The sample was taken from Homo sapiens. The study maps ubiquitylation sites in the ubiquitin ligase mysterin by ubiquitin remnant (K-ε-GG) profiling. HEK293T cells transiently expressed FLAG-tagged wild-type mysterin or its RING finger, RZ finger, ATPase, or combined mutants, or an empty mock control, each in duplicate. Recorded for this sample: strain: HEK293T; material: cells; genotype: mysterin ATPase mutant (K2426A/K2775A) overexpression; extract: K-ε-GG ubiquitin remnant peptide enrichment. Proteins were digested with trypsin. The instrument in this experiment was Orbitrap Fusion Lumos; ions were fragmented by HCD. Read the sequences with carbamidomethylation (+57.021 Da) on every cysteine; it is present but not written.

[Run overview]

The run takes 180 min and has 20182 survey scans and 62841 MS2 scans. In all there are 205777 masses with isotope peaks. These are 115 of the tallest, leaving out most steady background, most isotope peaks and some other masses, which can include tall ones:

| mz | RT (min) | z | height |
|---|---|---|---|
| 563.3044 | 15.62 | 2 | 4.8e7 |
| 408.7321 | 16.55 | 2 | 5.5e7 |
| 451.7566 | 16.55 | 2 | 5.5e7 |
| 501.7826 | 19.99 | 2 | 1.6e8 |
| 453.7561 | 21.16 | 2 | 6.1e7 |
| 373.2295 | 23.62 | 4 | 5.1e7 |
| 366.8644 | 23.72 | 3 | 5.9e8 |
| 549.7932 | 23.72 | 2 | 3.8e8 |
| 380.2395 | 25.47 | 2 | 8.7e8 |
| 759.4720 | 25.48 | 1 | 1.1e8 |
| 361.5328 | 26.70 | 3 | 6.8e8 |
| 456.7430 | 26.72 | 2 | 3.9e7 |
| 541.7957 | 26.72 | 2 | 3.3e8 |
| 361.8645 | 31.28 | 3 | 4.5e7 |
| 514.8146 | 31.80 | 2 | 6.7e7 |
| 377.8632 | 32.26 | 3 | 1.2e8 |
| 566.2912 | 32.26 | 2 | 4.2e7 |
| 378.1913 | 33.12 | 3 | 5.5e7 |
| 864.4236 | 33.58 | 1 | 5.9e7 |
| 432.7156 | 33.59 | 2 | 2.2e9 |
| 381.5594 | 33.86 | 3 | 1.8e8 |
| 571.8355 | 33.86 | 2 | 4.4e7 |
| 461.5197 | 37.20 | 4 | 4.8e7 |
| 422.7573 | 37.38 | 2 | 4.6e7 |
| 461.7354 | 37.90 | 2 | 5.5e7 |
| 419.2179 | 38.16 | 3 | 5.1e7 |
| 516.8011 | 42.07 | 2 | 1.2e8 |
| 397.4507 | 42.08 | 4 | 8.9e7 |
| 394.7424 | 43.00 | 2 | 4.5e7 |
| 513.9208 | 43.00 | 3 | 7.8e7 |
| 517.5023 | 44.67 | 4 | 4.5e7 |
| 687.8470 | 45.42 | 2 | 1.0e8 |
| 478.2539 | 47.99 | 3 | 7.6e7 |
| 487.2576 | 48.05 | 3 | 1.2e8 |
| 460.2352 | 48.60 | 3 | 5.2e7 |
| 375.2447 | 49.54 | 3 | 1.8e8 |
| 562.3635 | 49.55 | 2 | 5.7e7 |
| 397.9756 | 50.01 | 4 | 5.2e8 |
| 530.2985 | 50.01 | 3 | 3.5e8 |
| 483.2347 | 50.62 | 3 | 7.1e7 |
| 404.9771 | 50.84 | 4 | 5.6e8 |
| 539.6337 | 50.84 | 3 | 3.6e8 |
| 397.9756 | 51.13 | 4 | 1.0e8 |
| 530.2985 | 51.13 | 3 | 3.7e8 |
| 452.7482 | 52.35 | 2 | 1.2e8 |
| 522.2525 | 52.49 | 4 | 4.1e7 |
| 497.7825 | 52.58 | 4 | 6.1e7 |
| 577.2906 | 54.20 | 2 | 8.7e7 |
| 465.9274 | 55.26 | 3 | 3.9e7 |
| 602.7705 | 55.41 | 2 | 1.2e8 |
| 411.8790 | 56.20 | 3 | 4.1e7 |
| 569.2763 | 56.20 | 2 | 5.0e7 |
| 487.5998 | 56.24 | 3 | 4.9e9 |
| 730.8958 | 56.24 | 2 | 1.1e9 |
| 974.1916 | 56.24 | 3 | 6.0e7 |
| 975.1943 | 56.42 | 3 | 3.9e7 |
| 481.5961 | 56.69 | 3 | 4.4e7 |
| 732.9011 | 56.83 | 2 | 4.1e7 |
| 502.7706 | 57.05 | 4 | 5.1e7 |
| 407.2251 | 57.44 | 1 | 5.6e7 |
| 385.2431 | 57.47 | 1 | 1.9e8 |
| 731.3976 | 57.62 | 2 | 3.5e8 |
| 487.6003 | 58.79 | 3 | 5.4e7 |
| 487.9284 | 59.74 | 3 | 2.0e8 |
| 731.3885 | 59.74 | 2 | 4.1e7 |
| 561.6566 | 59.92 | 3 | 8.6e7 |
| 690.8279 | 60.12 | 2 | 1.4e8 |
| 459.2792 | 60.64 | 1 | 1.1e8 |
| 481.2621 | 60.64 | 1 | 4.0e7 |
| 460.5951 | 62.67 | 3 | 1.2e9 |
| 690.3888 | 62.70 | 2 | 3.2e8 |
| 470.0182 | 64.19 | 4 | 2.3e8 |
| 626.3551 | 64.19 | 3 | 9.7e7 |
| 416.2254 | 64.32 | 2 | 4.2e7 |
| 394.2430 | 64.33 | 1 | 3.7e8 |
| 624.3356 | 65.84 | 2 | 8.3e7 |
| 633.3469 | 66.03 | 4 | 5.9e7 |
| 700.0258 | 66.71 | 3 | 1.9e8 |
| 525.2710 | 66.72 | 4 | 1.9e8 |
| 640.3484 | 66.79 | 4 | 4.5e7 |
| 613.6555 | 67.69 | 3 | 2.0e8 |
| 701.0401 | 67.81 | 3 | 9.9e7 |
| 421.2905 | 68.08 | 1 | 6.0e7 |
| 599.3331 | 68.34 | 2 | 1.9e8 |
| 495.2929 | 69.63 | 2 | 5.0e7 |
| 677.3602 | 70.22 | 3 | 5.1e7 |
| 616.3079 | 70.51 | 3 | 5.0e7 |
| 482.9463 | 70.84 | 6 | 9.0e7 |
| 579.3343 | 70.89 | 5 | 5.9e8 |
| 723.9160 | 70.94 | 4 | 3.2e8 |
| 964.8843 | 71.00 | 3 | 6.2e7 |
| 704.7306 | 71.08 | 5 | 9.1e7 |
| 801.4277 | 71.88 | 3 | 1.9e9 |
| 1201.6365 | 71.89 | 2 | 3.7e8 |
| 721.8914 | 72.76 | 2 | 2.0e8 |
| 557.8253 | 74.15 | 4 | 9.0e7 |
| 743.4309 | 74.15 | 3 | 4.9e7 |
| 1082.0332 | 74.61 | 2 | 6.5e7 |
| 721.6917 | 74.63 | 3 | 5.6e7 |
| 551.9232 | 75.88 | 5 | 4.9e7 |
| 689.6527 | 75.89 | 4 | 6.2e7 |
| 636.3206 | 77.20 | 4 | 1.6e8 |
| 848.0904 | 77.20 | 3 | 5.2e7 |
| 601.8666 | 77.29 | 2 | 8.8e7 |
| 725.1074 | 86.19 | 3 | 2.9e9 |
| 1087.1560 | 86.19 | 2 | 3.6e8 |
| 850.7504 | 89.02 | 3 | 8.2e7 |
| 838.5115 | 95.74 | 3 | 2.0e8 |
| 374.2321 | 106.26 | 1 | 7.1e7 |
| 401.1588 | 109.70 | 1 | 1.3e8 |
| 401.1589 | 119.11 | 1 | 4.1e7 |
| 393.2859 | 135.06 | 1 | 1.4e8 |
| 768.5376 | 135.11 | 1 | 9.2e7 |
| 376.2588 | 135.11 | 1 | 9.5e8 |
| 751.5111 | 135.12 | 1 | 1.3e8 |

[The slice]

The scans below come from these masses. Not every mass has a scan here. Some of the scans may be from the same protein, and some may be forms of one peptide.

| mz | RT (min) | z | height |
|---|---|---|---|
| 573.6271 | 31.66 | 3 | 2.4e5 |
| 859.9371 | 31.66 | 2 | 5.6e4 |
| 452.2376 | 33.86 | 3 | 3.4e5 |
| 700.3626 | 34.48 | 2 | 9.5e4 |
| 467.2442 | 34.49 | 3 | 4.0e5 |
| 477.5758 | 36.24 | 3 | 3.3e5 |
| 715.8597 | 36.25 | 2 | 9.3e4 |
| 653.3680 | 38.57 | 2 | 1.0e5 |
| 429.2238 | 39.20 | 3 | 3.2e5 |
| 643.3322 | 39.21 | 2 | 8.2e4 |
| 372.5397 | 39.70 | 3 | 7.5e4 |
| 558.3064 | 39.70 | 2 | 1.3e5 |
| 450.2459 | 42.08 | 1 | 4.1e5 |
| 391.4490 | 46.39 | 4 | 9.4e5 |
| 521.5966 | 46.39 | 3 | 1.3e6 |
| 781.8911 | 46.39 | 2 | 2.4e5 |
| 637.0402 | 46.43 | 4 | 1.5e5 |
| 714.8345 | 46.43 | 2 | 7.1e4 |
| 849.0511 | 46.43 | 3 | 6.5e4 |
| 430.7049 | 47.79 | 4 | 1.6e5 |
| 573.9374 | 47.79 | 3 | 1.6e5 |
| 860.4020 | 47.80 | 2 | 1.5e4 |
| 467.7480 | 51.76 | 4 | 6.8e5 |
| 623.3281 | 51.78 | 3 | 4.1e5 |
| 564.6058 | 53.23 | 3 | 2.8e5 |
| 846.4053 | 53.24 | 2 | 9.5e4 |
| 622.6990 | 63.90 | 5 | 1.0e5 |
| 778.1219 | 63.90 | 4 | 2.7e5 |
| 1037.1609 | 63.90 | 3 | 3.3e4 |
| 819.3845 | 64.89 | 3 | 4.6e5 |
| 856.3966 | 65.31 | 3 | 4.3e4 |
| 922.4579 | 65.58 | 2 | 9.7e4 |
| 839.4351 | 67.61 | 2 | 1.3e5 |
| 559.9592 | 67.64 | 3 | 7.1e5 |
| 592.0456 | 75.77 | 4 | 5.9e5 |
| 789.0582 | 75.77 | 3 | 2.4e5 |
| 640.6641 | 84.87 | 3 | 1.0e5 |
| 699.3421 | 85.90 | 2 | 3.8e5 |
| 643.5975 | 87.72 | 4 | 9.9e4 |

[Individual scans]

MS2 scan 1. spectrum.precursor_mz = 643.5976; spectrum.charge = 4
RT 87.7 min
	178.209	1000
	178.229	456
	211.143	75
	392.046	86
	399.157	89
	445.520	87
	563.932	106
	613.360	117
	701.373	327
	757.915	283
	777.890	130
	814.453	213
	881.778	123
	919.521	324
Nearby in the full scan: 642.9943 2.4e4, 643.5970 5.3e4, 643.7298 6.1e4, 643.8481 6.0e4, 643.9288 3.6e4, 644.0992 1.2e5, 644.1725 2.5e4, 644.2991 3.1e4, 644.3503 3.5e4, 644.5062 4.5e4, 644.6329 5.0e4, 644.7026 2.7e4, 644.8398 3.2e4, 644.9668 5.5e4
Hits:
1. VYGPSTEPLLLLEEIEKENK(+114.04)R: outside chance
2. VYGPSTEPLLLLEEIEK(+114.04)ENKR: outside chance
Localization is not certain.
What each peak is, assuming the first:
	178.209	1000 (unknown)
	178.229	456 (unknown)
	211.143	75 (unknown)
	392.046	86 (unknown)
	399.157	89 (unknown)
	445.520	87 (unknown)
	563.932	106 (unknown)
	613.360	117 (y14(3+))
	701.373	327 (y10(2+))
	757.915	283 (y11(2+))
	777.890	130 (unknown)
	814.453	213 (y12(2+))
	881.778	123 (unknown)
	919.521	324 (y14(2+))

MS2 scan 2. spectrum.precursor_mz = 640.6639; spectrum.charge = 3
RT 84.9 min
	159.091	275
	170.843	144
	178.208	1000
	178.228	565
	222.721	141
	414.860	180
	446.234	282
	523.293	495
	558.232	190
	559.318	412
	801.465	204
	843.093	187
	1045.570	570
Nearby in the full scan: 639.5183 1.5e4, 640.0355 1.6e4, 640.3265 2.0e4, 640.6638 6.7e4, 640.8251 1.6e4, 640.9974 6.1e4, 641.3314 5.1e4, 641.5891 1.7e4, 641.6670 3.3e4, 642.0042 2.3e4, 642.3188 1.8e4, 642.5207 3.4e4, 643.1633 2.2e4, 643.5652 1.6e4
Hits:
1. EANNFLWPFK(+114.04)LSSPR: probable
What each peak is:
	159.091	275 (imm. W)
	170.843	144 (unknown)
	178.208	1000 (unknown)
	178.228	565 (unknown)
	222.721	141 (unknown)
	414.860	180 (unknown)
	446.234	282 (y4)
	523.293	495 (y8(2+))
	558.232	190 (b5-18)
	559.318	412 (y5)
	801.465	204 (y6)
	843.093	187 (unknown)
	1045.570	570 (y8)

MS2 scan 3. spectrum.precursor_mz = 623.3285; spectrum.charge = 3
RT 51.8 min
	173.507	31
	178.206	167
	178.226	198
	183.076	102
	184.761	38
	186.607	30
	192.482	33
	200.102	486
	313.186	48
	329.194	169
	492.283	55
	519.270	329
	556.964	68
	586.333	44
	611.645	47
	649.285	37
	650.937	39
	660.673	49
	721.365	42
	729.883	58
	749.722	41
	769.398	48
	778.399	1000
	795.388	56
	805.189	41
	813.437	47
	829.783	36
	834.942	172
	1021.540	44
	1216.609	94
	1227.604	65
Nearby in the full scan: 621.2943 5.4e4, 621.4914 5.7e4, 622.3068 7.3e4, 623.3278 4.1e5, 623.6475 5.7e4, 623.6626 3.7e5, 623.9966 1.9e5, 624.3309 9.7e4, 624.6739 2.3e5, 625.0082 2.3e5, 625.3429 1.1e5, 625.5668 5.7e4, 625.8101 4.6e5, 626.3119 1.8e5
Hits:
1. AQIPK(+114.04)MEQELKEPGR: probable
What each peak is:
	173.507	31 (unknown)
	178.206	167 (unknown)
	178.226	198 (unknown)
	183.076	102 (b2-17)
	184.761	38 (unknown)
	186.607	30 (unknown)
	192.482	33 (unknown)
	200.102	486 (b2)
	313.186	48 (b3)
	329.194	169 (y3)
	492.283	55 (unknown)
	519.270	329 (y12(3+))
	556.964	68 (y13(3+))
	586.333	44 (y5)
	611.645	47 (unknown)
	649.285	37 (unknown)
	650.937	39 (unknown)
	660.673	49 (unknown)
	721.365	42 (y11-17(2+))
	729.883	58 (y11(2+))
	749.722	41 (unknown)
	769.398	48 (y12-18(2+))
	778.399	1000 (y12(2+))
	795.388	56 (unknown)
	805.189	41 (unknown)
	813.437	47 (unknown)
	829.783	36 (unknown)
	834.942	172 (y13(2+))
	1021.540	44 (unknown)
	1216.609	94 (y10)
	1227.604	65 (unknown)

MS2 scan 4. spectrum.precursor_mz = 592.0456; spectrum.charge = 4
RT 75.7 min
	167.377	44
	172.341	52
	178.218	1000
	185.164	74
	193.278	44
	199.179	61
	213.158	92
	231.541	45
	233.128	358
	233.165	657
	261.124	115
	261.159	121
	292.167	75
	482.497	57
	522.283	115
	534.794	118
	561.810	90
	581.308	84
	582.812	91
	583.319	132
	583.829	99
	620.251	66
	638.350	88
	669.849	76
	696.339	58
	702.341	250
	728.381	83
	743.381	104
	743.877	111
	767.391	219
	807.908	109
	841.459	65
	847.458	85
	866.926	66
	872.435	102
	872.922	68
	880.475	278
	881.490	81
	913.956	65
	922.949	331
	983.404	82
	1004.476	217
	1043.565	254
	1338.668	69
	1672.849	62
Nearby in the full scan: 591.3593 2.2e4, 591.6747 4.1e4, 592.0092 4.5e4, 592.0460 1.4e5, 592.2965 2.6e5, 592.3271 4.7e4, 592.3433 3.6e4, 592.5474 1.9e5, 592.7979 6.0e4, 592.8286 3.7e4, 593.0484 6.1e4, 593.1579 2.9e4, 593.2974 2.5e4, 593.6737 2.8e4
Hits:
1. FIPYTEEFSEK(+114.04)LEAEYKK: secure
What each peak is:
	167.377	44 (unknown)
	172.341	52 (unknown)
	178.218	1000 (unknown)
	185.164	74 (unknown)
	193.278	44 (unknown)
	199.179	61 (unknown)
	213.158	92 (unknown)
	231.541	45 (unknown)
	233.128	358 (int(PY-28))
	233.165	657 (a2)
	261.124	115 (int(PY))
	261.159	121 (b2)
	292.167	75 (int(YK))
	482.497	57 (unknown)
	522.283	115 (unknown)
	534.794	118 (unknown)
	561.810	90 (y8(2+))
	581.308	84 (unknown)
	582.812	91 (unknown)
	583.319	132 (unknown)
	583.829	99 (unknown)
	620.251	66 (int(PYTEE))
	638.350	88 (y5)
	669.849	76 (y10(2+))
	696.339	58 (unknown)
	702.341	250 (y16(3+))
	728.381	83 (unknown)
	743.381	104 (y11(2+))
	743.877	111 (y11(2+) iso1)
	767.391	219 (y6)
	807.908	109 (y12(2+))
	841.459	65 (unknown)
	847.458	85 (unknown)
	866.926	66 (unknown)
	872.435	102 (unknown)
	872.922	68 (unknown)
	880.475	278 (y7)
	881.490	81 (unknown)
	913.956	65 (unknown)
	922.949	331 (y14(2+))
	983.404	82 (unknown)
	1004.476	217 (y15(2+))
	1043.565	254 (unknown)
	1338.668	69 (unknown)
	1672.849	62 (unknown)

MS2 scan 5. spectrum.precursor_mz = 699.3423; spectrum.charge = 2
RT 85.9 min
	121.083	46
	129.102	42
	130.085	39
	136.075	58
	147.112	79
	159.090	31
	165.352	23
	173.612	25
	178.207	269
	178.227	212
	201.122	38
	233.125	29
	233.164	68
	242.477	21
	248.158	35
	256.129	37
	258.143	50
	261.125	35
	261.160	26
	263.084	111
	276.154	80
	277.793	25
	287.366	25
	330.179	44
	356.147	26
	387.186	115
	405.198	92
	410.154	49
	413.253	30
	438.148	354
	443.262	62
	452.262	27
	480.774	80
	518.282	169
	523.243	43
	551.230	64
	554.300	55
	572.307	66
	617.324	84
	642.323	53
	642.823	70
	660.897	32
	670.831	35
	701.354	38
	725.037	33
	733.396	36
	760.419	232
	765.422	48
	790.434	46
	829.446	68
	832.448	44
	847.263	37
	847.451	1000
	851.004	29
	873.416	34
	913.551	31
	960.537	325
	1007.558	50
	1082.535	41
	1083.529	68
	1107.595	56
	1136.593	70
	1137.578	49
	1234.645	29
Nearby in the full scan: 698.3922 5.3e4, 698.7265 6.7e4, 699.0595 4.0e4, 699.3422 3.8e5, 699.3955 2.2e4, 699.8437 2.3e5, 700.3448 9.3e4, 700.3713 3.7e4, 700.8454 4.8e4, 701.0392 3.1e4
Hits:
1. LSK(+114.04)KM(+15.99)EQM(+15.99)EK: probable
2. LSKK(+114.04)M(+15.99)EQM(+15.99)EK: outside chance
Localization is not certain.
What each peak is, assuming the first:
	121.083	46 (unknown)
	129.102	42 (y1-18)
	130.085	39 (y1-17)
	136.075	58 (unknown)
	147.112	79 (y1)
	159.090	31 (unknown)
	165.352	23 (unknown)
	173.612	25 (unknown)
	178.207	269 (unknown)
	178.227	212 (unknown)
	201.122	38 (b2)
	233.125	29 (unknown)
	233.164	68 (unknown)
	242.477	21 (unknown)
	248.158	35 (unknown)
	256.129	37 (unknown)
	258.143	50 (y2-18)
	261.125	35 (unknown)
	261.160	26 (unknown)
	263.084	111 (unknown)
	276.154	80 (y2)
	277.793	25 (unknown)
	287.366	25 (unknown)
	330.179	44 (unknown)
	356.147	26 (unknown)
	387.186	115 (unknown)
	405.198	92 (unknown)
	410.154	49 (unknown)
	413.253	30 (unknown)
	438.148	354 (unknown)
	443.262	62 (b3)
	452.262	27 (unknown)
	480.774	80 (unknown)
	518.282	169 (unknown)
	523.243	43 (unknown)
	551.230	64 (unknown)
	554.300	55 (unknown)
	572.307	66 (unknown)
	617.324	84 (unknown)
	642.323	53 (unknown)
	642.823	70 (unknown)
	660.897	32 (unknown)
	670.831	35 (unknown)
	701.354	38 (b5-17)
	725.037	33 (unknown)
	733.396	36 (unknown)
	760.419	232 (unknown)
	765.422	48 (unknown)
	790.434	46 (unknown)
	829.446	68 (unknown)
	832.448	44 (unknown)
	847.263	37 (unknown)
	847.451	1000 (b6)
	851.004	29 (unknown)
	873.416	34 (unknown)
	913.551	31 (unknown)
	960.537	325 (unknown)
	1007.558	50 (unknown)
	1082.535	41 (unknown)
	1083.529	68 (unknown)
	1107.595	56 (unknown)
	1136.593	70 (unknown)
	1137.578	49 (unknown)
	1234.645	29 (unknown)

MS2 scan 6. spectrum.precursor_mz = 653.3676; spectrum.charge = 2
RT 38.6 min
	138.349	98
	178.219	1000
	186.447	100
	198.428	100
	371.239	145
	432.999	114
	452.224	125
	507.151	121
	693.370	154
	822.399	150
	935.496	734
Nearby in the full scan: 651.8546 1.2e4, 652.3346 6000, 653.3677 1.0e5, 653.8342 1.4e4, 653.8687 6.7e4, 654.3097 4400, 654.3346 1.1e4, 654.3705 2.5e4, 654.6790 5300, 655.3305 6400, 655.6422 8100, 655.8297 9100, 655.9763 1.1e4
Hits:
1. K(+114.04)KLEQLYNR: favoured
2. KK(+114.04)LEQLYNR: outside chance
Localization is not certain.
What each peak is, assuming the first:
	138.349	98 (unknown)
	178.219	1000 (unknown)
	186.447	100 (unknown)
	198.428	100 (unknown)
	371.239	145 (b2)
	432.999	114 (unknown)
	452.224	125 (y3)
	507.151	121 (unknown)
	693.370	154 (y5)
	822.399	150 (y6)
	935.496	734 (y7)

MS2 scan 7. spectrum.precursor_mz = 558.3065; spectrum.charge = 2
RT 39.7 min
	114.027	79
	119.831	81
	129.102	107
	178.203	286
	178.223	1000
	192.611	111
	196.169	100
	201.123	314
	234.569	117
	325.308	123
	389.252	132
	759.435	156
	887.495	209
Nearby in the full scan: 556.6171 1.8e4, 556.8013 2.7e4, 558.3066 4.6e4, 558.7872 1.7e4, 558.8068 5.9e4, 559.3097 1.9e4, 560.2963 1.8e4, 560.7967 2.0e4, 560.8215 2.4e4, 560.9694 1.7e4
Hits:
1. DLQELQK(+114.04)K: probable
What each peak is:
	114.027	79 (unknown)
	119.831	81 (unknown)
	129.102	107 (y1-18)
	178.203	286 (unknown)
	178.223	1000 (unknown)
	192.611	111 (unknown)
	196.169	100 (unknown)
	201.123	314 (a2)
	234.569	117 (unknown)
	325.308	123 (unknown)
	389.252	132 (y2)
	759.435	156 (y5)
	887.495	209 (y6)

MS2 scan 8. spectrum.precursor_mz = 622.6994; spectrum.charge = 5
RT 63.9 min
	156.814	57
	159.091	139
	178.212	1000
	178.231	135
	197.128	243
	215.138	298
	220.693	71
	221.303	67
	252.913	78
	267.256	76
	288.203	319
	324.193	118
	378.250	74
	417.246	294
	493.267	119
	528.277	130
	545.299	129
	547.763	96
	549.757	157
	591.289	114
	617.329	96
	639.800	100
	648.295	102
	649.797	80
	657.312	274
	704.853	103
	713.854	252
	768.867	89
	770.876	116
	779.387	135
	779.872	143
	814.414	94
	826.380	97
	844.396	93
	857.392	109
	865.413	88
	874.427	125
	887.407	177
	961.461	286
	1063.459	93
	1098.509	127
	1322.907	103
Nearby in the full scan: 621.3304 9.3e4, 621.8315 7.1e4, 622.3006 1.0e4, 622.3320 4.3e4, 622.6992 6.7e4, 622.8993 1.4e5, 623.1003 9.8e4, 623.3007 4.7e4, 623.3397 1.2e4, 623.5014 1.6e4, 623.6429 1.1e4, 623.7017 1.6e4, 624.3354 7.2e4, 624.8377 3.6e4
Hits:
1. EIVAQHTK(+114.04)EWSEMINTHSAEEQEIR: probable
What each peak is:
	156.814	57 (unknown)
	159.091	139 (imm. W)
	178.212	1000 (unknown)
	178.231	135 (unknown)
	197.128	243 (unknown)
	215.138	298 (a2)
	220.693	71 (unknown)
	221.303	67 (unknown)
	252.913	78 (unknown)
	267.256	76 (unknown)
	288.203	319 (y2)
	324.193	118 (b3-18)
	378.250	74 (unknown)
	417.246	294 (y3)
	493.267	119 (unknown)
	528.277	130 (y4-17)
	545.299	129 (y4)
	547.763	96 (unknown)
	549.757	157 (y9(2+))
	591.289	114 (y10-18(2+))
	617.329	96 (unknown)
	639.800	100 (unknown)
	648.295	102 (y11-18(2+))
	649.797	80 (unknown)
	657.312	274 (y11(2+))
	704.853	103 (y12-18(2+))
	713.854	252 (y12(2+))
	768.867	89 (unknown)
	770.876	116 (unknown)
	779.387	135 (unknown)
	779.872	143 (unknown)
	814.414	94 (unknown)
	826.380	97 (unknown)
	844.396	93 (unknown)
	857.392	109 (y7-17)
	865.413	88 (unknown)
	874.427	125 (y7)
	887.407	177 (y15(2+))
	961.461	286 (y8)
	1063.459	93 (unknown)
	1098.509	127 (y9)
	1322.907	103 (unknown)

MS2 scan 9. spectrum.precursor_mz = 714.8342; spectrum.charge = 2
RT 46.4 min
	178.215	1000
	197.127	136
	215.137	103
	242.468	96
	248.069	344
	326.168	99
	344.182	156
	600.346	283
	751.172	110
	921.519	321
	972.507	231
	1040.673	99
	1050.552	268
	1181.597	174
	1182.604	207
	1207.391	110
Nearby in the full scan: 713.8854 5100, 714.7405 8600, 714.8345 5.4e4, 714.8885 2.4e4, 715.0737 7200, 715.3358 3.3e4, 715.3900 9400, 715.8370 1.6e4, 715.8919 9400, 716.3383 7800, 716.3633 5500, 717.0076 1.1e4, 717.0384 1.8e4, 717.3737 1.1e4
Hits:
1. SCMEGK(+114.04)SFLQK: favoured
2. SCMEGKSFLQK(+114.04): outside chance
Localization is not certain.
What each peak is, assuming the first:
	178.215	1000 (unknown)
	197.127	136 (unknown)
	215.137	103 (unknown)
	242.468	96 (unknown)
	248.069	344 (b2)
	326.168	99 (unknown)
	344.182	156 (unknown)
	600.346	283 (unknown)
	751.172	110 (unknown)
	921.519	321 (y7)
	972.507	231 (unknown)
	1040.673	99 (unknown)
	1050.552	268 (y8)
	1181.597	174 (y9)
	1182.604	207 (y9 iso1)
	1207.391	110 (unknown)

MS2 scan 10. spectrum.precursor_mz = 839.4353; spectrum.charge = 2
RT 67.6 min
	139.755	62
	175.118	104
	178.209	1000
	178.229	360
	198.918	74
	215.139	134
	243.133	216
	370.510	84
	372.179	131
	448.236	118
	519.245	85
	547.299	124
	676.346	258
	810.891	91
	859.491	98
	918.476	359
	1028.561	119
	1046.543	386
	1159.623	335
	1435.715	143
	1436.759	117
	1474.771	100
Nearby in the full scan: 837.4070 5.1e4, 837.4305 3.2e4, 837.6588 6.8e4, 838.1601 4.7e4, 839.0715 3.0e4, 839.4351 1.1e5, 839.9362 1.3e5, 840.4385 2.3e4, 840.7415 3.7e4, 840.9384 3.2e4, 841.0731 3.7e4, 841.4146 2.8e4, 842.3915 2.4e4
Hits:
1. LEEFLQK(+114.04)EVCLR: secure
What each peak is:
	139.755	62 (unknown)
	175.118	104 (y1)
	178.209	1000 (unknown)
	178.229	360 (unknown)
	198.918	74 (unknown)
	215.139	134 (a2)
	243.133	216 (b2)
	370.510	84 (unknown)
	372.179	131 (b3)
	448.236	118 (y3)
	519.245	85 (b4)
	547.299	124 (y4)
	676.346	258 (y5)
	810.891	91 (unknown)
	859.491	98 (unknown)
	918.476	359 (y6)
	1028.561	119 (unknown)
	1046.543	386 (y7)
	1159.623	335 (y8)
	1435.715	143 (y10)
	1436.759	117 (unknown)
	1474.771	100 (unknown)

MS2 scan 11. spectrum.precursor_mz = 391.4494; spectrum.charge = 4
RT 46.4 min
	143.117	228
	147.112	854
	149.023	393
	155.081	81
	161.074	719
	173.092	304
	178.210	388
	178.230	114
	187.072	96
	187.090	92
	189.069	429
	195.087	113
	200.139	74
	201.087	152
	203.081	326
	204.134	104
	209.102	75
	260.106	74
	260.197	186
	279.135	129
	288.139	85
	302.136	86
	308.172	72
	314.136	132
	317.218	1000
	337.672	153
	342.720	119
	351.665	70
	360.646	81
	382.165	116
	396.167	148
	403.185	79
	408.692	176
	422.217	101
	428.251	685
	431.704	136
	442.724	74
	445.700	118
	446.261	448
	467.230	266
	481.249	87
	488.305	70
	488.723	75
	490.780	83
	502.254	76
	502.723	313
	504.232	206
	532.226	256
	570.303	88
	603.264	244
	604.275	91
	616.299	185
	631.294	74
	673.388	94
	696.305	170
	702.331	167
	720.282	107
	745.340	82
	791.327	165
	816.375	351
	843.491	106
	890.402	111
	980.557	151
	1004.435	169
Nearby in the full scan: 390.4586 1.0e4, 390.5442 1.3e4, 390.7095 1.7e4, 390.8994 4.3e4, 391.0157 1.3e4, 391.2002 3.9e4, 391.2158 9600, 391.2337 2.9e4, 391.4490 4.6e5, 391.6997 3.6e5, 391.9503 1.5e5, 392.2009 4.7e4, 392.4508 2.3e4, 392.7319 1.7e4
Hits:
1. GMAEGHHAVNIEGLK: secure
What each peak is:
	143.117	228 (unknown)
	147.112	854 (y1)
	149.023	393 (unknown)
	155.081	81 (unknown)
	161.074	719 (a2)
	173.092	304 (int(AE-28))
	178.210	388 (unknown)
	178.230	114 (unknown)
	187.072	96 (int(EG))
	187.090	92 (unknown)
	189.069	429 (b2)
	195.087	113 (int(GH))
	200.139	74 (unknown)
	201.087	152 (int(AE))
	203.081	326 (unknown)
	204.134	104 (unknown)
	209.102	75 (int(HA))
	260.106	74 (b3)
	260.197	186 (y2)
	279.135	129 (unknown)
	288.139	85 (unknown)
	302.136	86 (unknown)
	308.172	72 (int(HAV))
	314.136	132 (unknown)
	317.218	1000 (y3)
	337.672	153 (unknown)
	342.720	119 (unknown)
	351.665	70 (unknown)
	360.646	81 (b7(2+))
	382.165	116 (unknown)
	396.167	148 (b8(2+))
	403.185	79 (int(GHHA))
	408.692	176 (unknown)
	422.217	101 (int(HAVN))
	428.251	685 (y4-18)
	431.704	136 (unknown)
	442.724	74 (unknown)
	445.700	118 (b9(2+))
	446.261	448 (y4)
	467.230	266 (unknown)
	481.249	87 (unknown)
	488.305	70 (unknown)
	488.723	75 (unknown)
	490.780	83 (y9(2+))
	502.254	76 (unknown)
	502.723	313 (b10(2+))
	504.232	206 (unknown)
	532.226	256 (unknown)
	570.303	88 (unknown)
	603.264	244 (unknown)
	604.275	91 (unknown)
	616.299	185 (unknown)
	631.294	74 (unknown)
	673.388	94 (y6)
	696.305	170 (unknown)
	702.331	167 (unknown)
	720.282	107 (b7)
	745.340	82 (unknown)
	791.327	165 (b8)
	816.375	351 (unknown)
	843.491	106 (y8)
	890.402	111 (b9)
	980.557	151 (y9)
	1004.435	169 (b10)

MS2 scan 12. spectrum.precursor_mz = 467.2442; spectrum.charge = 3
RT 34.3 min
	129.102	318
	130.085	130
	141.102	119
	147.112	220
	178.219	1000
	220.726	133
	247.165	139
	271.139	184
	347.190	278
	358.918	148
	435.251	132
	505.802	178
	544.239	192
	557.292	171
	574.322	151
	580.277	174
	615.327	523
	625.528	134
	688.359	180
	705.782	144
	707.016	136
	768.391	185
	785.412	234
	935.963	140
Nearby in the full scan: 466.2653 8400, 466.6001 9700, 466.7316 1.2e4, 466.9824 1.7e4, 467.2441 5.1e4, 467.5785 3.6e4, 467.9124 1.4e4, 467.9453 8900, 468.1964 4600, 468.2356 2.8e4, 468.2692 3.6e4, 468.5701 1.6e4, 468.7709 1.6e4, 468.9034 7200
Hits:
1. VK(+114.04)DASPNQVAEK: probable
What each peak is:
	129.102	318 (y1-18)
	130.085	130 (y1-17)
	141.102	119 (unknown)
	147.112	220 (y1)
	178.219	1000 (unknown)
	220.726	133 (unknown)
	247.165	139 (unknown)
	271.139	184 (unknown)
	347.190	278 (y3)
	358.918	148 (unknown)
	435.251	132 (unknown)
	505.802	178 (unknown)
	544.239	192 (unknown)
	557.292	171 (y5-17)
	574.322	151 (y5)
	580.277	174 (unknown)
	615.327	523 (unknown)
	625.528	134 (unknown)
	688.359	180 (y6)
	705.782	144 (unknown)
	707.016	136 (unknown)
	768.391	185 (y7-17)
	785.412	234 (y7)
	935.963	140 (unknown)

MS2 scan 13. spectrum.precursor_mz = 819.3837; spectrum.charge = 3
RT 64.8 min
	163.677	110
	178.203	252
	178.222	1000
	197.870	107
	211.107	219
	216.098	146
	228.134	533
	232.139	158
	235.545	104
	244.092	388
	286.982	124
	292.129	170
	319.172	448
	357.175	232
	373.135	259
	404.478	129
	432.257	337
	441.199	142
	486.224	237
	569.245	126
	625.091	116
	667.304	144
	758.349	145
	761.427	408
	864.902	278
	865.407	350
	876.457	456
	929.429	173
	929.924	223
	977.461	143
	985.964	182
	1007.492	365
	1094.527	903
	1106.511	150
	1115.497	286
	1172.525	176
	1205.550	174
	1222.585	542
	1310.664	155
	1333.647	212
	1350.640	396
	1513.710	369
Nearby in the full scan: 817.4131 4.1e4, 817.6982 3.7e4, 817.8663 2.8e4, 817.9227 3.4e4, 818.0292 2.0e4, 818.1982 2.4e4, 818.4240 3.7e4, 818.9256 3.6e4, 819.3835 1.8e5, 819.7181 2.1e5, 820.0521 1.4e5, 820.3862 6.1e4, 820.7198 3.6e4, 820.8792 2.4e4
Hits:
1. INEELESQYQQSMDSK(+114.04)LSGR: secure
What each peak is:
	163.677	110 (unknown)
	178.203	252 (unknown)
	178.222	1000 (unknown)
	197.870	107 (unknown)
	211.107	219 (b2-17)
	216.098	146 (int(SQ))
	228.134	533 (b2)
	232.139	158 (y2)
	235.545	104 (unknown)
	244.092	388 (int(NE))
	286.982	124 (unknown)
	292.129	170 (int(QY))
	319.172	448 (y3)
	357.175	232 (b3)
	373.135	259 (int(NEE))
	404.478	129 (unknown)
	432.257	337 (y4)
	441.199	142 (unknown)
	486.224	237 (b4)
	569.245	126 (unknown)
	625.091	116 (unknown)
	667.304	144 (y11-17(2+))
	758.349	145 (unknown)
	761.427	408 (y6)
	864.902	278 (y14(2+))
	865.407	350 (y14(2+) iso1)
	876.457	456 (y7)
	929.429	173 (y15(2+))
	929.924	223 (y15(2+) iso1)
	977.461	143 (y16-17(2+))
	985.964	182 (y16(2+))
	1007.492	365 (y8)
	1094.527	903 (y9)
	1106.511	150 (b9)
	1115.497	286 (unknown)
	1172.525	176 (unknown)
	1205.550	174 (y10-17)
	1222.585	542 (y10)
	1310.664	155 (unknown)
	1333.647	212 (unknown)
	1350.640	396 (y11)
	1513.710	369 (y12)

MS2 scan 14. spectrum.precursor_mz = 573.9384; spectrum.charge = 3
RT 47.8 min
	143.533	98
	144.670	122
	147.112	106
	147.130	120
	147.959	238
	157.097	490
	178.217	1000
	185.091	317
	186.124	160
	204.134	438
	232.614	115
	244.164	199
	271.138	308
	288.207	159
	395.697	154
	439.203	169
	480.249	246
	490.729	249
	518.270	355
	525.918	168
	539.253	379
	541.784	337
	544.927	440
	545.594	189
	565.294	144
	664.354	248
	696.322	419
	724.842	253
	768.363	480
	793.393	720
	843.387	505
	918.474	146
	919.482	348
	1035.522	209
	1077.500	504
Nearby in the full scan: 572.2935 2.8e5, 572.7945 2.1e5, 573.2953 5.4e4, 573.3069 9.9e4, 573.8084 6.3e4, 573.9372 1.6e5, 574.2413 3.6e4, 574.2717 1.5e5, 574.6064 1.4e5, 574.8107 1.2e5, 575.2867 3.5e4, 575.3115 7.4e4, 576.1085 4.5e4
Hits:
1. SPSK(+114.04)EPHFTDFEGK: secure
What each peak is:
	143.533	98 (unknown)
	144.670	122 (unknown)
	147.112	106 (y1)
	147.130	120 (unknown)
	147.959	238 (unknown)
	157.097	490 (a2)
	178.217	1000 (unknown)
	185.091	317 (b2)
	186.124	160 (y2-18)
	204.134	438 (y2)
	232.614	115 (unknown)
	244.164	199 (unknown)
	271.138	308 (unknown)
	288.207	159 (unknown)
	395.697	154 (unknown)
	439.203	169 (unknown)
	480.249	246 (y4)
	490.729	249 (y8(2+))
	518.270	355 (unknown)
	525.918	168 (unknown)
	539.253	379 (y9(2+))
	541.784	337 (unknown)
	544.927	440 (y13(3+))
	545.594	189 (unknown)
	565.294	144 (unknown)
	664.354	248 (unknown)
	696.322	419 (y6)
	724.842	253 (y11(2+))
	768.363	480 (y12(2+))
	793.393	720 (unknown)
	843.387	505 (y7)
	918.474	146 (unknown)
	919.482	348 (unknown)
	1035.522	209 (unknown)
	1077.500	504 (y9)

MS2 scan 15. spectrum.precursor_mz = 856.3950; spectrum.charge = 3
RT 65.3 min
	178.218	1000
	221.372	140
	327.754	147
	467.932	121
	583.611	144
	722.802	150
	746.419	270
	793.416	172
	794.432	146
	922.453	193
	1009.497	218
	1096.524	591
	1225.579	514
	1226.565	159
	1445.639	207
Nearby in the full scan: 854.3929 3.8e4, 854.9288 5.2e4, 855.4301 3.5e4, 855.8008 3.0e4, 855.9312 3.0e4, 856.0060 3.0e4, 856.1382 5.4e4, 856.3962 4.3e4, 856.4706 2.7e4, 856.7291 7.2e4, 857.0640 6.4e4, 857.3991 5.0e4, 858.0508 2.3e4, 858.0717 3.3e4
Hits:
1. FGK(+114.04)TVVSCEGYESSEDQYVLR: probable
What each peak is:
	178.218	1000 (unknown)
	221.372	140 (unknown)
	327.754	147 (unknown)
	467.932	121 (unknown)
	583.611	144 (unknown)
	722.802	150 (unknown)
	746.419	270 (b6)
	793.416	172 (y6)
	794.432	146 (unknown)
	922.453	193 (y7)
	1009.497	218 (y8)
	1096.524	591 (y9)
	1225.579	514 (y10)
	1226.565	159 (unknown)
	1445.639	207 (y12)

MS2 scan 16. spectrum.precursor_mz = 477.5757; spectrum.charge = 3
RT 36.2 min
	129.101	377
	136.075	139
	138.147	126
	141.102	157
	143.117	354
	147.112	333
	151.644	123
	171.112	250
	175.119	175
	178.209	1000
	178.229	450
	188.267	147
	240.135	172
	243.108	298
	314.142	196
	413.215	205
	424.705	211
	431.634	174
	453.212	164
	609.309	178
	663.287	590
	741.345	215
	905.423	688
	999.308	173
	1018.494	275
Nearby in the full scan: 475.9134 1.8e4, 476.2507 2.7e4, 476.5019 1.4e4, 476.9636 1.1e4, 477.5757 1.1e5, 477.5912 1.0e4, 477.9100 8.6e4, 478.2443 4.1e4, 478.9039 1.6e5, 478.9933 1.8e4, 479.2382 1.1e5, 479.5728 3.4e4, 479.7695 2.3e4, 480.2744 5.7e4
Hits:
1. VANQIK(+114.04)EEEEK: secure
What each peak is:
	129.101	377 (y1-18)
	136.075	139 (unknown)
	138.147	126 (unknown)
	141.102	157 (unknown)
	143.117	354 (a2)
	147.112	333 (y1)
	151.644	123 (unknown)
	171.112	250 (b2)
	175.119	175 (unknown)
	178.209	1000 (unknown)
	178.229	450 (unknown)
	188.267	147 (unknown)
	240.135	172 (unknown)
	243.108	298 (unknown)
	314.142	196 (int(ANQ))
	413.215	205 (b4)
	424.705	211 (unknown)
	431.634	174 (unknown)
	453.212	164 (y6(2+))
	609.309	178 (unknown)
	663.287	590 (y5)
	741.345	215 (unknown)
	905.423	688 (y6)
	999.308	173 (unknown)
	1018.494	275 (y7)

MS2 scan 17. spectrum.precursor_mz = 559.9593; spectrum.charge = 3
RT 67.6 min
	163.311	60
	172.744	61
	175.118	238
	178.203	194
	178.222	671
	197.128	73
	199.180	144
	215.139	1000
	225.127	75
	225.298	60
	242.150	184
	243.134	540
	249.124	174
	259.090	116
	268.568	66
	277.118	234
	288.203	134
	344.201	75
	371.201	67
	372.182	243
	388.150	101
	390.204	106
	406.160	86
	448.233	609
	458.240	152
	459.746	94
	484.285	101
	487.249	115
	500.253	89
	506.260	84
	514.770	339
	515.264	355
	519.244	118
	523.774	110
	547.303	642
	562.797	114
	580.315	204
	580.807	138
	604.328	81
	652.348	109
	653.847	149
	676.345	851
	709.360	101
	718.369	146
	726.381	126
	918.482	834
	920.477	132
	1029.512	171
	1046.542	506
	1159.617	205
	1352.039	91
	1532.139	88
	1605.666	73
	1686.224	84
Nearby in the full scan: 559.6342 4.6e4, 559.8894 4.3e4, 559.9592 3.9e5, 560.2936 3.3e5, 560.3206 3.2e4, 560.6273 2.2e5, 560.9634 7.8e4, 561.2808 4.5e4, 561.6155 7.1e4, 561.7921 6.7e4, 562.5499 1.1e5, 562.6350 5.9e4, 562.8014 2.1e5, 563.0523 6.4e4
Same neutral mass as scan 10, at another charge and at about the same time. The peaks in common include scan 10's b4, y1, y3, y4, y5, y6, y7 and y8.
Hits:
1. LEEFLQK(+114.04)EVCLR: secure
What each peak is:
	163.311	60 (unknown)
	172.744	61 (unknown)
	175.118	238 (y1)
	178.203	194 (unknown)
	178.222	671 (unknown)
	197.128	73 (unknown)
	199.180	144 (unknown)
	215.139	1000 (a2)
	225.127	75 (b2-18)
	225.298	60 (unknown)
	242.150	184 (int(LQ))
	243.134	540 (b2)
	249.124	174 (int(EF-28))
	259.090	116 (int(EE))
	268.568	66 (unknown)
	277.118	234 (int(EF))
	288.203	134 (y2)
	344.201	75 (unknown)
	371.201	67 (int(QK(+114.04)))
	372.182	243 (unknown)
	388.150	101 (int(EEF-18))
	390.204	106 (int(EFL))
	406.160	86 (int(EEF))
	448.233	609 (y3)
	458.240	152 (unknown)
	459.746	94 (y6(2+))
	484.285	101 (int(LQK(+114.04)))
	487.249	115 (unknown)
	500.253	89 (unknown)
	506.260	84 (unknown)
	514.770	339 (y7-18(2+))
	515.264	355 (y7-17(2+))
	519.244	118 (b4)
	523.774	110 (y7(2+))
	547.303	642 (y4)
	562.797	114 (unknown)
	580.315	204 (y8(2+))
	580.807	138 (unknown)
	604.328	81 (unknown)
	652.348	109 (unknown)
	653.847	149 (y9(2+))
	676.345	851 (y5)
	709.360	101 (y10-18(2+))
	718.369	146 (y10(2+))
	726.381	126 (unknown)
	918.482	834 (y6)
	920.477	132 (unknown)
	1029.512	171 (y7-17)
	1046.542	506 (y7)
	1159.617	205 (y8)
	1352.039	91 (unknown)
	1532.139	88 (unknown)
	1605.666	73 (unknown)
	1686.224	84 (unknown)

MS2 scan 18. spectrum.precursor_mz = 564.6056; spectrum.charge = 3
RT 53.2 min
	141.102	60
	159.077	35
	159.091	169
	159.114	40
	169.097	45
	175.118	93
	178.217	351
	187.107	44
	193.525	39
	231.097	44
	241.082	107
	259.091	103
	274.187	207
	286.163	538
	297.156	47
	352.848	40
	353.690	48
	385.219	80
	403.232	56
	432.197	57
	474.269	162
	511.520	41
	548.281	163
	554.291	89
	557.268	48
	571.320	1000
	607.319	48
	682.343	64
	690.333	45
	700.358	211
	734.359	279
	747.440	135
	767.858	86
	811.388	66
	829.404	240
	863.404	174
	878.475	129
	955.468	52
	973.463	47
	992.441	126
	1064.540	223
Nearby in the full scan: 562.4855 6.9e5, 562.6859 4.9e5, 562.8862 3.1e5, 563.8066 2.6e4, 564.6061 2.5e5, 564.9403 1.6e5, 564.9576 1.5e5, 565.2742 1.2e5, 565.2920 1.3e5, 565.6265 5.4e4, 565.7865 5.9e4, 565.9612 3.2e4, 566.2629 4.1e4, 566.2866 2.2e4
Hits:
1. K(+114.04)AAYWEEEPAEVR: secure
What each peak is:
	141.102	60 (int(PA-28))
	159.077	35 (unknown)
	159.091	169 (imm. W)
	159.114	40 (unknown)
	169.097	45 (int(PA))
	175.118	93 (y1)
	178.217	351 (unknown)
	187.107	44 (unknown)
	193.525	39 (unknown)
	231.097	44 (int(EE-28))
	241.082	107 (int(EE-18))
	259.091	103 (int(EE))
	274.187	207 (y2)
	286.163	538 (y5(2+))
	297.156	47 (b2-17)
	352.848	40 (unknown)
	353.690	48 (unknown)
	385.219	80 (b3)
	403.232	56 (y3)
	432.197	57 (unknown)
	474.269	162 (y4)
	511.520	41 (unknown)
	548.281	163 (b4)
	554.291	89 (y5-17)
	557.268	48 (unknown)
	571.320	1000 (y5)
	607.319	48 (unknown)
	682.343	64 (y6-18)
	690.333	45 (unknown)
	700.358	211 (y6)
	734.359	279 (b5)
	747.440	135 (unknown)
	767.858	86 (unknown)
	811.388	66 (y7-18)
	829.404	240 (y7)
	863.404	174 (b6)
	878.475	129 (unknown)
	955.468	52 (unknown)
	973.463	47 (unknown)
	992.441	126 (b7)
	1064.540	223 (unknown)

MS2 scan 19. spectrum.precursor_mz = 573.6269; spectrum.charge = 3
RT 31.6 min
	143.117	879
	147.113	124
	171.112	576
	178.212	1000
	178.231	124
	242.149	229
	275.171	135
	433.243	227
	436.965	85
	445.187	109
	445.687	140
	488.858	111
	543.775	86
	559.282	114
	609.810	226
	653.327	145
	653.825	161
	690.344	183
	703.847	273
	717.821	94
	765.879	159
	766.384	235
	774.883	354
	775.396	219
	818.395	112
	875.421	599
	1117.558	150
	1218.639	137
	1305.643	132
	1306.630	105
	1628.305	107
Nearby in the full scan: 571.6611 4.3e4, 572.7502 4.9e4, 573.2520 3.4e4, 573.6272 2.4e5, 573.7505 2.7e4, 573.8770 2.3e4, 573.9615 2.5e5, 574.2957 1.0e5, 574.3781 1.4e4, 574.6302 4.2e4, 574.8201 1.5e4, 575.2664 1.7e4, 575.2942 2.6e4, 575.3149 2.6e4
Hits:
1. AVAATSTK(+114.04)GQEQSAQK: secure
What each peak is:
	143.117	879 (a2)
	147.113	124 (y1)
	171.112	576 (b2)
	178.212	1000 (unknown)
	178.231	124 (unknown)
	242.149	229 (b3)
	275.171	135 (y2)
	433.243	227 (y4)
	436.965	85 (unknown)
	445.187	109 (unknown)
	445.687	140 (unknown)
	488.858	111 (unknown)
	543.775	86 (unknown)
	559.282	114 (y9(2+))
	609.810	226 (y10(2+))
	653.327	145 (y11(2+))
	653.825	161 (y11(2+) iso1)
	690.344	183 (y6)
	703.847	273 (y12(2+))
	717.821	94 (unknown)
	765.879	159 (y14-18(2+))
	766.384	235 (y14-18(2+) iso1)
	774.883	354 (y14(2+))
	775.396	219 (unknown)
	818.395	112 (y7)
	875.421	599 (y8)
	1117.558	150 (y9)
	1218.639	137 (unknown)
	1305.643	132 (y11)
	1306.630	105 (unknown)
	1628.305	107 (unknown)

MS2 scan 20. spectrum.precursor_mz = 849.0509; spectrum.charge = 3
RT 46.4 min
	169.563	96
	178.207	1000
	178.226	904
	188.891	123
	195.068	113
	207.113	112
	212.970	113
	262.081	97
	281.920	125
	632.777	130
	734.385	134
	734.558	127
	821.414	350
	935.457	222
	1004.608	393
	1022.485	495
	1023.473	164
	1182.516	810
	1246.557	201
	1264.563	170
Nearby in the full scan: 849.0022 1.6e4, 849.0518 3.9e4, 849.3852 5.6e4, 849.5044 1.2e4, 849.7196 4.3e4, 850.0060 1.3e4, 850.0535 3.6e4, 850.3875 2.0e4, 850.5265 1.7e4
Hits:
1. AYSPLHGGSGSYSVCSNSDTK(+114.04)TR: probable
What each peak is:
	169.563	96 (unknown)
	178.207	1000 (unknown)
	178.226	904 (unknown)
	188.891	123 (unknown)
	195.068	113 (unknown)
	207.113	112 (a2)
	212.970	113 (unknown)
	262.081	97 (unknown)
	281.920	125 (unknown)
	632.777	130 (b13(2+))
	734.385	134 (y5)
	734.558	127 (unknown)
	821.414	350 (y6)
	935.457	222 (y7)
	1004.608	393 (unknown)
	1022.485	495 (y8)
	1023.473	164 (unknown)
	1182.516	810 (y9)
	1246.557	201 (b13-18)
	1264.563	170 (b13)

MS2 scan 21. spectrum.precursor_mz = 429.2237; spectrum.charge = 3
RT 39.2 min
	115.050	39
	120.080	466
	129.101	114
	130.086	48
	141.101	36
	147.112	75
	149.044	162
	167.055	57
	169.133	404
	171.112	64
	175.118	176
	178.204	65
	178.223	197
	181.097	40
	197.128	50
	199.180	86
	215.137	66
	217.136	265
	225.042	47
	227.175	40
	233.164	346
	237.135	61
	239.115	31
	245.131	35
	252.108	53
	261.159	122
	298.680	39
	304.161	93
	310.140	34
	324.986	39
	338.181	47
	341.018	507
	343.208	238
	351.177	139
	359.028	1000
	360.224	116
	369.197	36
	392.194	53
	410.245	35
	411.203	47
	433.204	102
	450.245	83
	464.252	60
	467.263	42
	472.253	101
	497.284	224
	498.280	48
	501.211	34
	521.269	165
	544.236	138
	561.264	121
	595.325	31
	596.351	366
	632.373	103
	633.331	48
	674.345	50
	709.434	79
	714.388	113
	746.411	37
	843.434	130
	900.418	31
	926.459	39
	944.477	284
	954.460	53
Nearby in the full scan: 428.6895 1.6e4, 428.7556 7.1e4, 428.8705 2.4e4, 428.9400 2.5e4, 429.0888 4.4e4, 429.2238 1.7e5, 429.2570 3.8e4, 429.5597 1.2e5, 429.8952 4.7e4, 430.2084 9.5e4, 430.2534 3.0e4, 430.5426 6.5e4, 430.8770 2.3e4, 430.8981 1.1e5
Hits:
1. IMPTEK(+114.04)EPAR: secure
What each peak is:
	115.050	39 (unknown)
	120.080	466 (unknown)
	129.101	114 (unknown)
	130.086	48 (unknown)
	141.101	36 (unknown)
	147.112	75 (unknown)
	149.044	162 (unknown)
	167.055	57 (unknown)
	169.133	404 (unknown)
	171.112	64 (unknown)
	175.118	176 (y1)
	178.204	65 (unknown)
	178.223	197 (unknown)
	181.097	40 (unknown)
	197.128	50 (unknown)
	199.180	86 (unknown)
	215.137	66 (unknown)
	217.136	265 (a2)
	225.042	47 (unknown)
	227.175	40 (unknown)
	233.164	346 (unknown)
	237.135	61 (unknown)
	239.115	31 (unknown)
	245.131	35 (b2)
	252.108	53 (unknown)
	261.159	122 (unknown)
	298.680	39 (unknown)
	304.161	93 (unknown)
	310.140	34 (unknown)
	324.986	39 (unknown)
	338.181	47 (unknown)
	341.018	507 (unknown)
	343.208	238 (y3)
	351.177	139 (unknown)
	359.028	1000 (unknown)
	360.224	116 (unknown)
	369.197	36 (unknown)
	392.194	53 (unknown)
	410.245	35 (unknown)
	411.203	47 (unknown)
	433.204	102 (unknown)
	450.245	83 (unknown)
	464.252	60 (unknown)
	467.263	42 (unknown)
	472.253	101 (y4)
	497.284	224 (unknown)
	498.280	48 (unknown)
	501.211	34 (unknown)
	521.269	165 (y8(2+))
	544.236	138 (unknown)
	561.264	121 (unknown)
	595.325	31 (unknown)
	596.351	366 (unknown)
	632.373	103 (unknown)
	633.331	48 (unknown)
	674.345	50 (unknown)
	709.434	79 (unknown)
	714.388	113 (y5)
	746.411	37 (unknown)
	843.434	130 (y6)
	900.418	31 (unknown)
	926.459	39 (y7-18)
	944.477	284 (y7)
	954.460	53 (unknown)

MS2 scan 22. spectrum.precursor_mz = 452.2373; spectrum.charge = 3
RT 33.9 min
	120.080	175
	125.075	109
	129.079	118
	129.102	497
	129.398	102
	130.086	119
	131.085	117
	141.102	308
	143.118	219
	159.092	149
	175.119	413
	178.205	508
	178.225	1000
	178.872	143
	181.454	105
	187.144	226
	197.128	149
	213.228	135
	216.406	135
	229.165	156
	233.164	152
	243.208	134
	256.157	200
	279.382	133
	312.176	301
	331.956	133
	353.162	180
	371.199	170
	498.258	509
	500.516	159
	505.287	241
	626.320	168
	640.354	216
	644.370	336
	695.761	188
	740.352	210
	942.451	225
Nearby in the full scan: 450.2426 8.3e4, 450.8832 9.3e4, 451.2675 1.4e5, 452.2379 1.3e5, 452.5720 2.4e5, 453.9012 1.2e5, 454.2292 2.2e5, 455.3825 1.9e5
Hits:
1. K(+114.04)AVTTNQWHR: secure
What each peak is:
	120.080	175 (unknown)
	125.075	109 (unknown)
	129.079	118 (unknown)
	129.102	497 (unknown)
	129.398	102 (unknown)
	130.086	119 (unknown)
	131.085	117 (unknown)
	141.102	308 (unknown)
	143.118	219 (unknown)
	159.092	149 (imm. W)
	175.119	413 (y1)
	178.205	508 (unknown)
	178.225	1000 (unknown)
	178.872	143 (unknown)
	181.454	105 (unknown)
	187.144	226 (unknown)
	197.128	149 (unknown)
	213.228	135 (unknown)
	216.406	135 (unknown)
	229.165	156 (unknown)
	233.164	152 (unknown)
	243.208	134 (unknown)
	256.157	200 (unknown)
	279.382	133 (unknown)
	312.176	301 (y2)
	331.956	133 (unknown)
	353.162	180 (unknown)
	371.199	170 (unknown)
	498.258	509 (y3)
	500.516	159 (unknown)
	505.287	241 (unknown)
	626.320	168 (y4)
	640.354	216 (unknown)
	644.370	336 (unknown)
	695.761	188 (unknown)
	740.352	210 (y5)
	942.451	225 (y7)

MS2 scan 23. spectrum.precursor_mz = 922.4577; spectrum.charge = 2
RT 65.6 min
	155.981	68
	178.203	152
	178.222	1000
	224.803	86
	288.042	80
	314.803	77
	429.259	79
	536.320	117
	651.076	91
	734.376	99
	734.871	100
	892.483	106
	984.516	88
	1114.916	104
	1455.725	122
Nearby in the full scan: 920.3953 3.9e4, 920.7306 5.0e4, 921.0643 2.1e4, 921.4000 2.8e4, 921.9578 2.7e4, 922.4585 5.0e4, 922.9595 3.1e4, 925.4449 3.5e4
Hits:
1. LSSTDDGYIDLQFK(+114.04)K: uncertain
What each peak is:
	155.981	68 (unknown)
	178.203	152 (unknown)
	178.222	1000 (unknown)
	224.803	86 (unknown)
	288.042	80 (unknown)
	314.803	77 (unknown)
	429.259	79 (unknown)
	536.320	117 (y3)
	651.076	91 (unknown)
	734.376	99 (unknown)
	734.871	100 (unknown)
	892.483	106 (y6)
	984.516	88 (unknown)
	1114.916	104 (unknown)
	1455.725	122 (y11)

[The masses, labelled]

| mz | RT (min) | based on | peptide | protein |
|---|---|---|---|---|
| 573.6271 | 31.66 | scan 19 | AVAATSTK(+114.04)GQEQSAQK | SEC23IP |
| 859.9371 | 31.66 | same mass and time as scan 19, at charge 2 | AVAATSTK(+114.04)GQEQSAQK | SEC23IP |
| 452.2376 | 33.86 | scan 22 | K(+114.04)AVTTNQWHR | SEC23IP |
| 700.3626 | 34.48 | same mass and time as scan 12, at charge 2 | VK(+114.04)DASPNQVAEK | EMC8 |
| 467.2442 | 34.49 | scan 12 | VK(+114.04)DASPNQVAEK | EMC8 |
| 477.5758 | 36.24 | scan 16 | VANQIK(+114.04)EEEEK | SEC23IP |
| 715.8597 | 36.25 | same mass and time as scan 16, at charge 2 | VANQIK(+114.04)EEEEK | SEC23IP |
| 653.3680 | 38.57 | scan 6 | K(+114.04)KLEQLYNR (site uncertain) | DCUN1D1 |
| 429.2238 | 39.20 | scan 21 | IMPTEK(+114.04)EPAR | SLC38A3 |
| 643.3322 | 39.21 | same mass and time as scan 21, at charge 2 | IMPTEK(+114.04)EPAR | SLC38A3 |
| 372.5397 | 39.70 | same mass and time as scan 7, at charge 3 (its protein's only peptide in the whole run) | DLQELQK(+114.04)K | LDAF1 (rests on one peptide) |
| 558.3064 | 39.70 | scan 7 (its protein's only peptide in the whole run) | DLQELQK(+114.04)K | LDAF1 (rests on one peptide) |
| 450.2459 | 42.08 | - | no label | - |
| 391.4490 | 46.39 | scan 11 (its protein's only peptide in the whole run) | GMAEGHHAVNIEGLK | KANK1 (rests on one peptide) |
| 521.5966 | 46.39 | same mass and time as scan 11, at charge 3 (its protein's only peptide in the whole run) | GMAEGHHAVNIEGLK | KANK1 (rests on one peptide) |
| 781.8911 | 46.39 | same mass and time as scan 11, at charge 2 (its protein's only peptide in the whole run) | GMAEGHHAVNIEGLK | KANK1 (rests on one peptide) |
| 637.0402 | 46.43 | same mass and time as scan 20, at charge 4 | AYSPLHGGSGSYSVCSNSDTK(+114.04)TR | SARAF |
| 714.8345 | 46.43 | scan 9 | SCMEGK(+114.04)SFLQK (site uncertain) | SLC38A3 |
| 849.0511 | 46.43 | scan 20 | AYSPLHGGSGSYSVCSNSDTK(+114.04)TR | SARAF |
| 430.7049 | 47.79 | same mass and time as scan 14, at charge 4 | SPSK(+114.04)EPHFTDFEGK | SLC38A3 |
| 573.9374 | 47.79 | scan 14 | SPSK(+114.04)EPHFTDFEGK | SLC38A3 |
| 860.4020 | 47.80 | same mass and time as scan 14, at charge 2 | SPSK(+114.04)EPHFTDFEGK | SLC38A3 |
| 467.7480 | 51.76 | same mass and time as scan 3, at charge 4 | AQIPK(+114.04)MEQELKEPGR | DCUN1D1 |
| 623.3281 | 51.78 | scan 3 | AQIPK(+114.04)MEQELKEPGR | DCUN1D1 |
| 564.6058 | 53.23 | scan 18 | K(+114.04)AAYWEEEPAEVR | SEC23IP |
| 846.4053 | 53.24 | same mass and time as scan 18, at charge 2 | K(+114.04)AAYWEEEPAEVR | SEC23IP |
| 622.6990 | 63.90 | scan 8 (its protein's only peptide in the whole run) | EIVAQHTK(+114.04)EWSEMINTHSAEEQEIR | PLCB4 (rests on one peptide) |
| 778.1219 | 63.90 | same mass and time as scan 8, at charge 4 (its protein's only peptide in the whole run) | EIVAQHTK(+114.04)EWSEMINTHSAEEQEIR | PLCB4 (rests on one peptide) |
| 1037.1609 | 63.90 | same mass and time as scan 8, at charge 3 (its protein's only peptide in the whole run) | EIVAQHTK(+114.04)EWSEMINTHSAEEQEIR | PLCB4 (rests on one peptide) |
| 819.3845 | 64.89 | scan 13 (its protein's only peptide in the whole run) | INEELESQYQQSMDSK(+114.04)LSGR | SMAP (rests on one peptide) |
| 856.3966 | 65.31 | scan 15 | FGK(+114.04)TVVSCEGYESSEDQYVLR | SARAF |
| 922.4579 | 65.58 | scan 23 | LSSTDDGYIDLQFK(+114.04)K (uncertain) | TMEM230, if the peptide is right |
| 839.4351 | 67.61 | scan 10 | LEEFLQK(+114.04)EVCLR | N4BP1 |
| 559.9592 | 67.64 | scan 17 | LEEFLQK(+114.04)EVCLR | N4BP1 |
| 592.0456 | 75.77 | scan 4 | FIPYTEEFSEK(+114.04)LEAEYKK | SEC23IP |
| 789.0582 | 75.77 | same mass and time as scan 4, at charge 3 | FIPYTEEFSEK(+114.04)LEAEYKK | SEC23IP |
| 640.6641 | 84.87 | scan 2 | EANNFLWPFK(+114.04)LSSPR | RPL7 |
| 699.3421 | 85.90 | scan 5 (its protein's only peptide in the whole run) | LSK(+114.04)KM(+15.99)EQM(+15.99)EK (site uncertain) | FAM81B (rests on one peptide) |
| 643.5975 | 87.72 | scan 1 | VYGPSTEPLLLLEEIEKENK(+114.04)R (only a guess) | N4BP1, if the peptide is right |

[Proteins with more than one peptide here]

- Scans 3 and 6: 2 peptides of DCN1-like protein 1 (DCUN1D1, Q96GG9). These scans cover residues 63-71 and 139-153 of its 259 residues.
- Scans 4, 16, 18, 19 and 22: 5 peptides of SEC23-interacting protein (SEC23IP, Q9Y6Y8). These scans cover residues 329-341, 355-381, 716-731 and 905-915 of its 1000 residues.
- Scans 9, 14 and 21: 3 peptides of Sodium-coupled neutral amino acid transporter 3 (SLC38A3, Q99624). These scans cover residues 41-65 and 455-464 of its 504 residues.
- Scans 15 and 20: 2 peptides of Store-operated calcium entry-associated regulatory factor (SARAF, Q96BY9). These scans cover residues 107-127 and 306-328 of its 339 residues.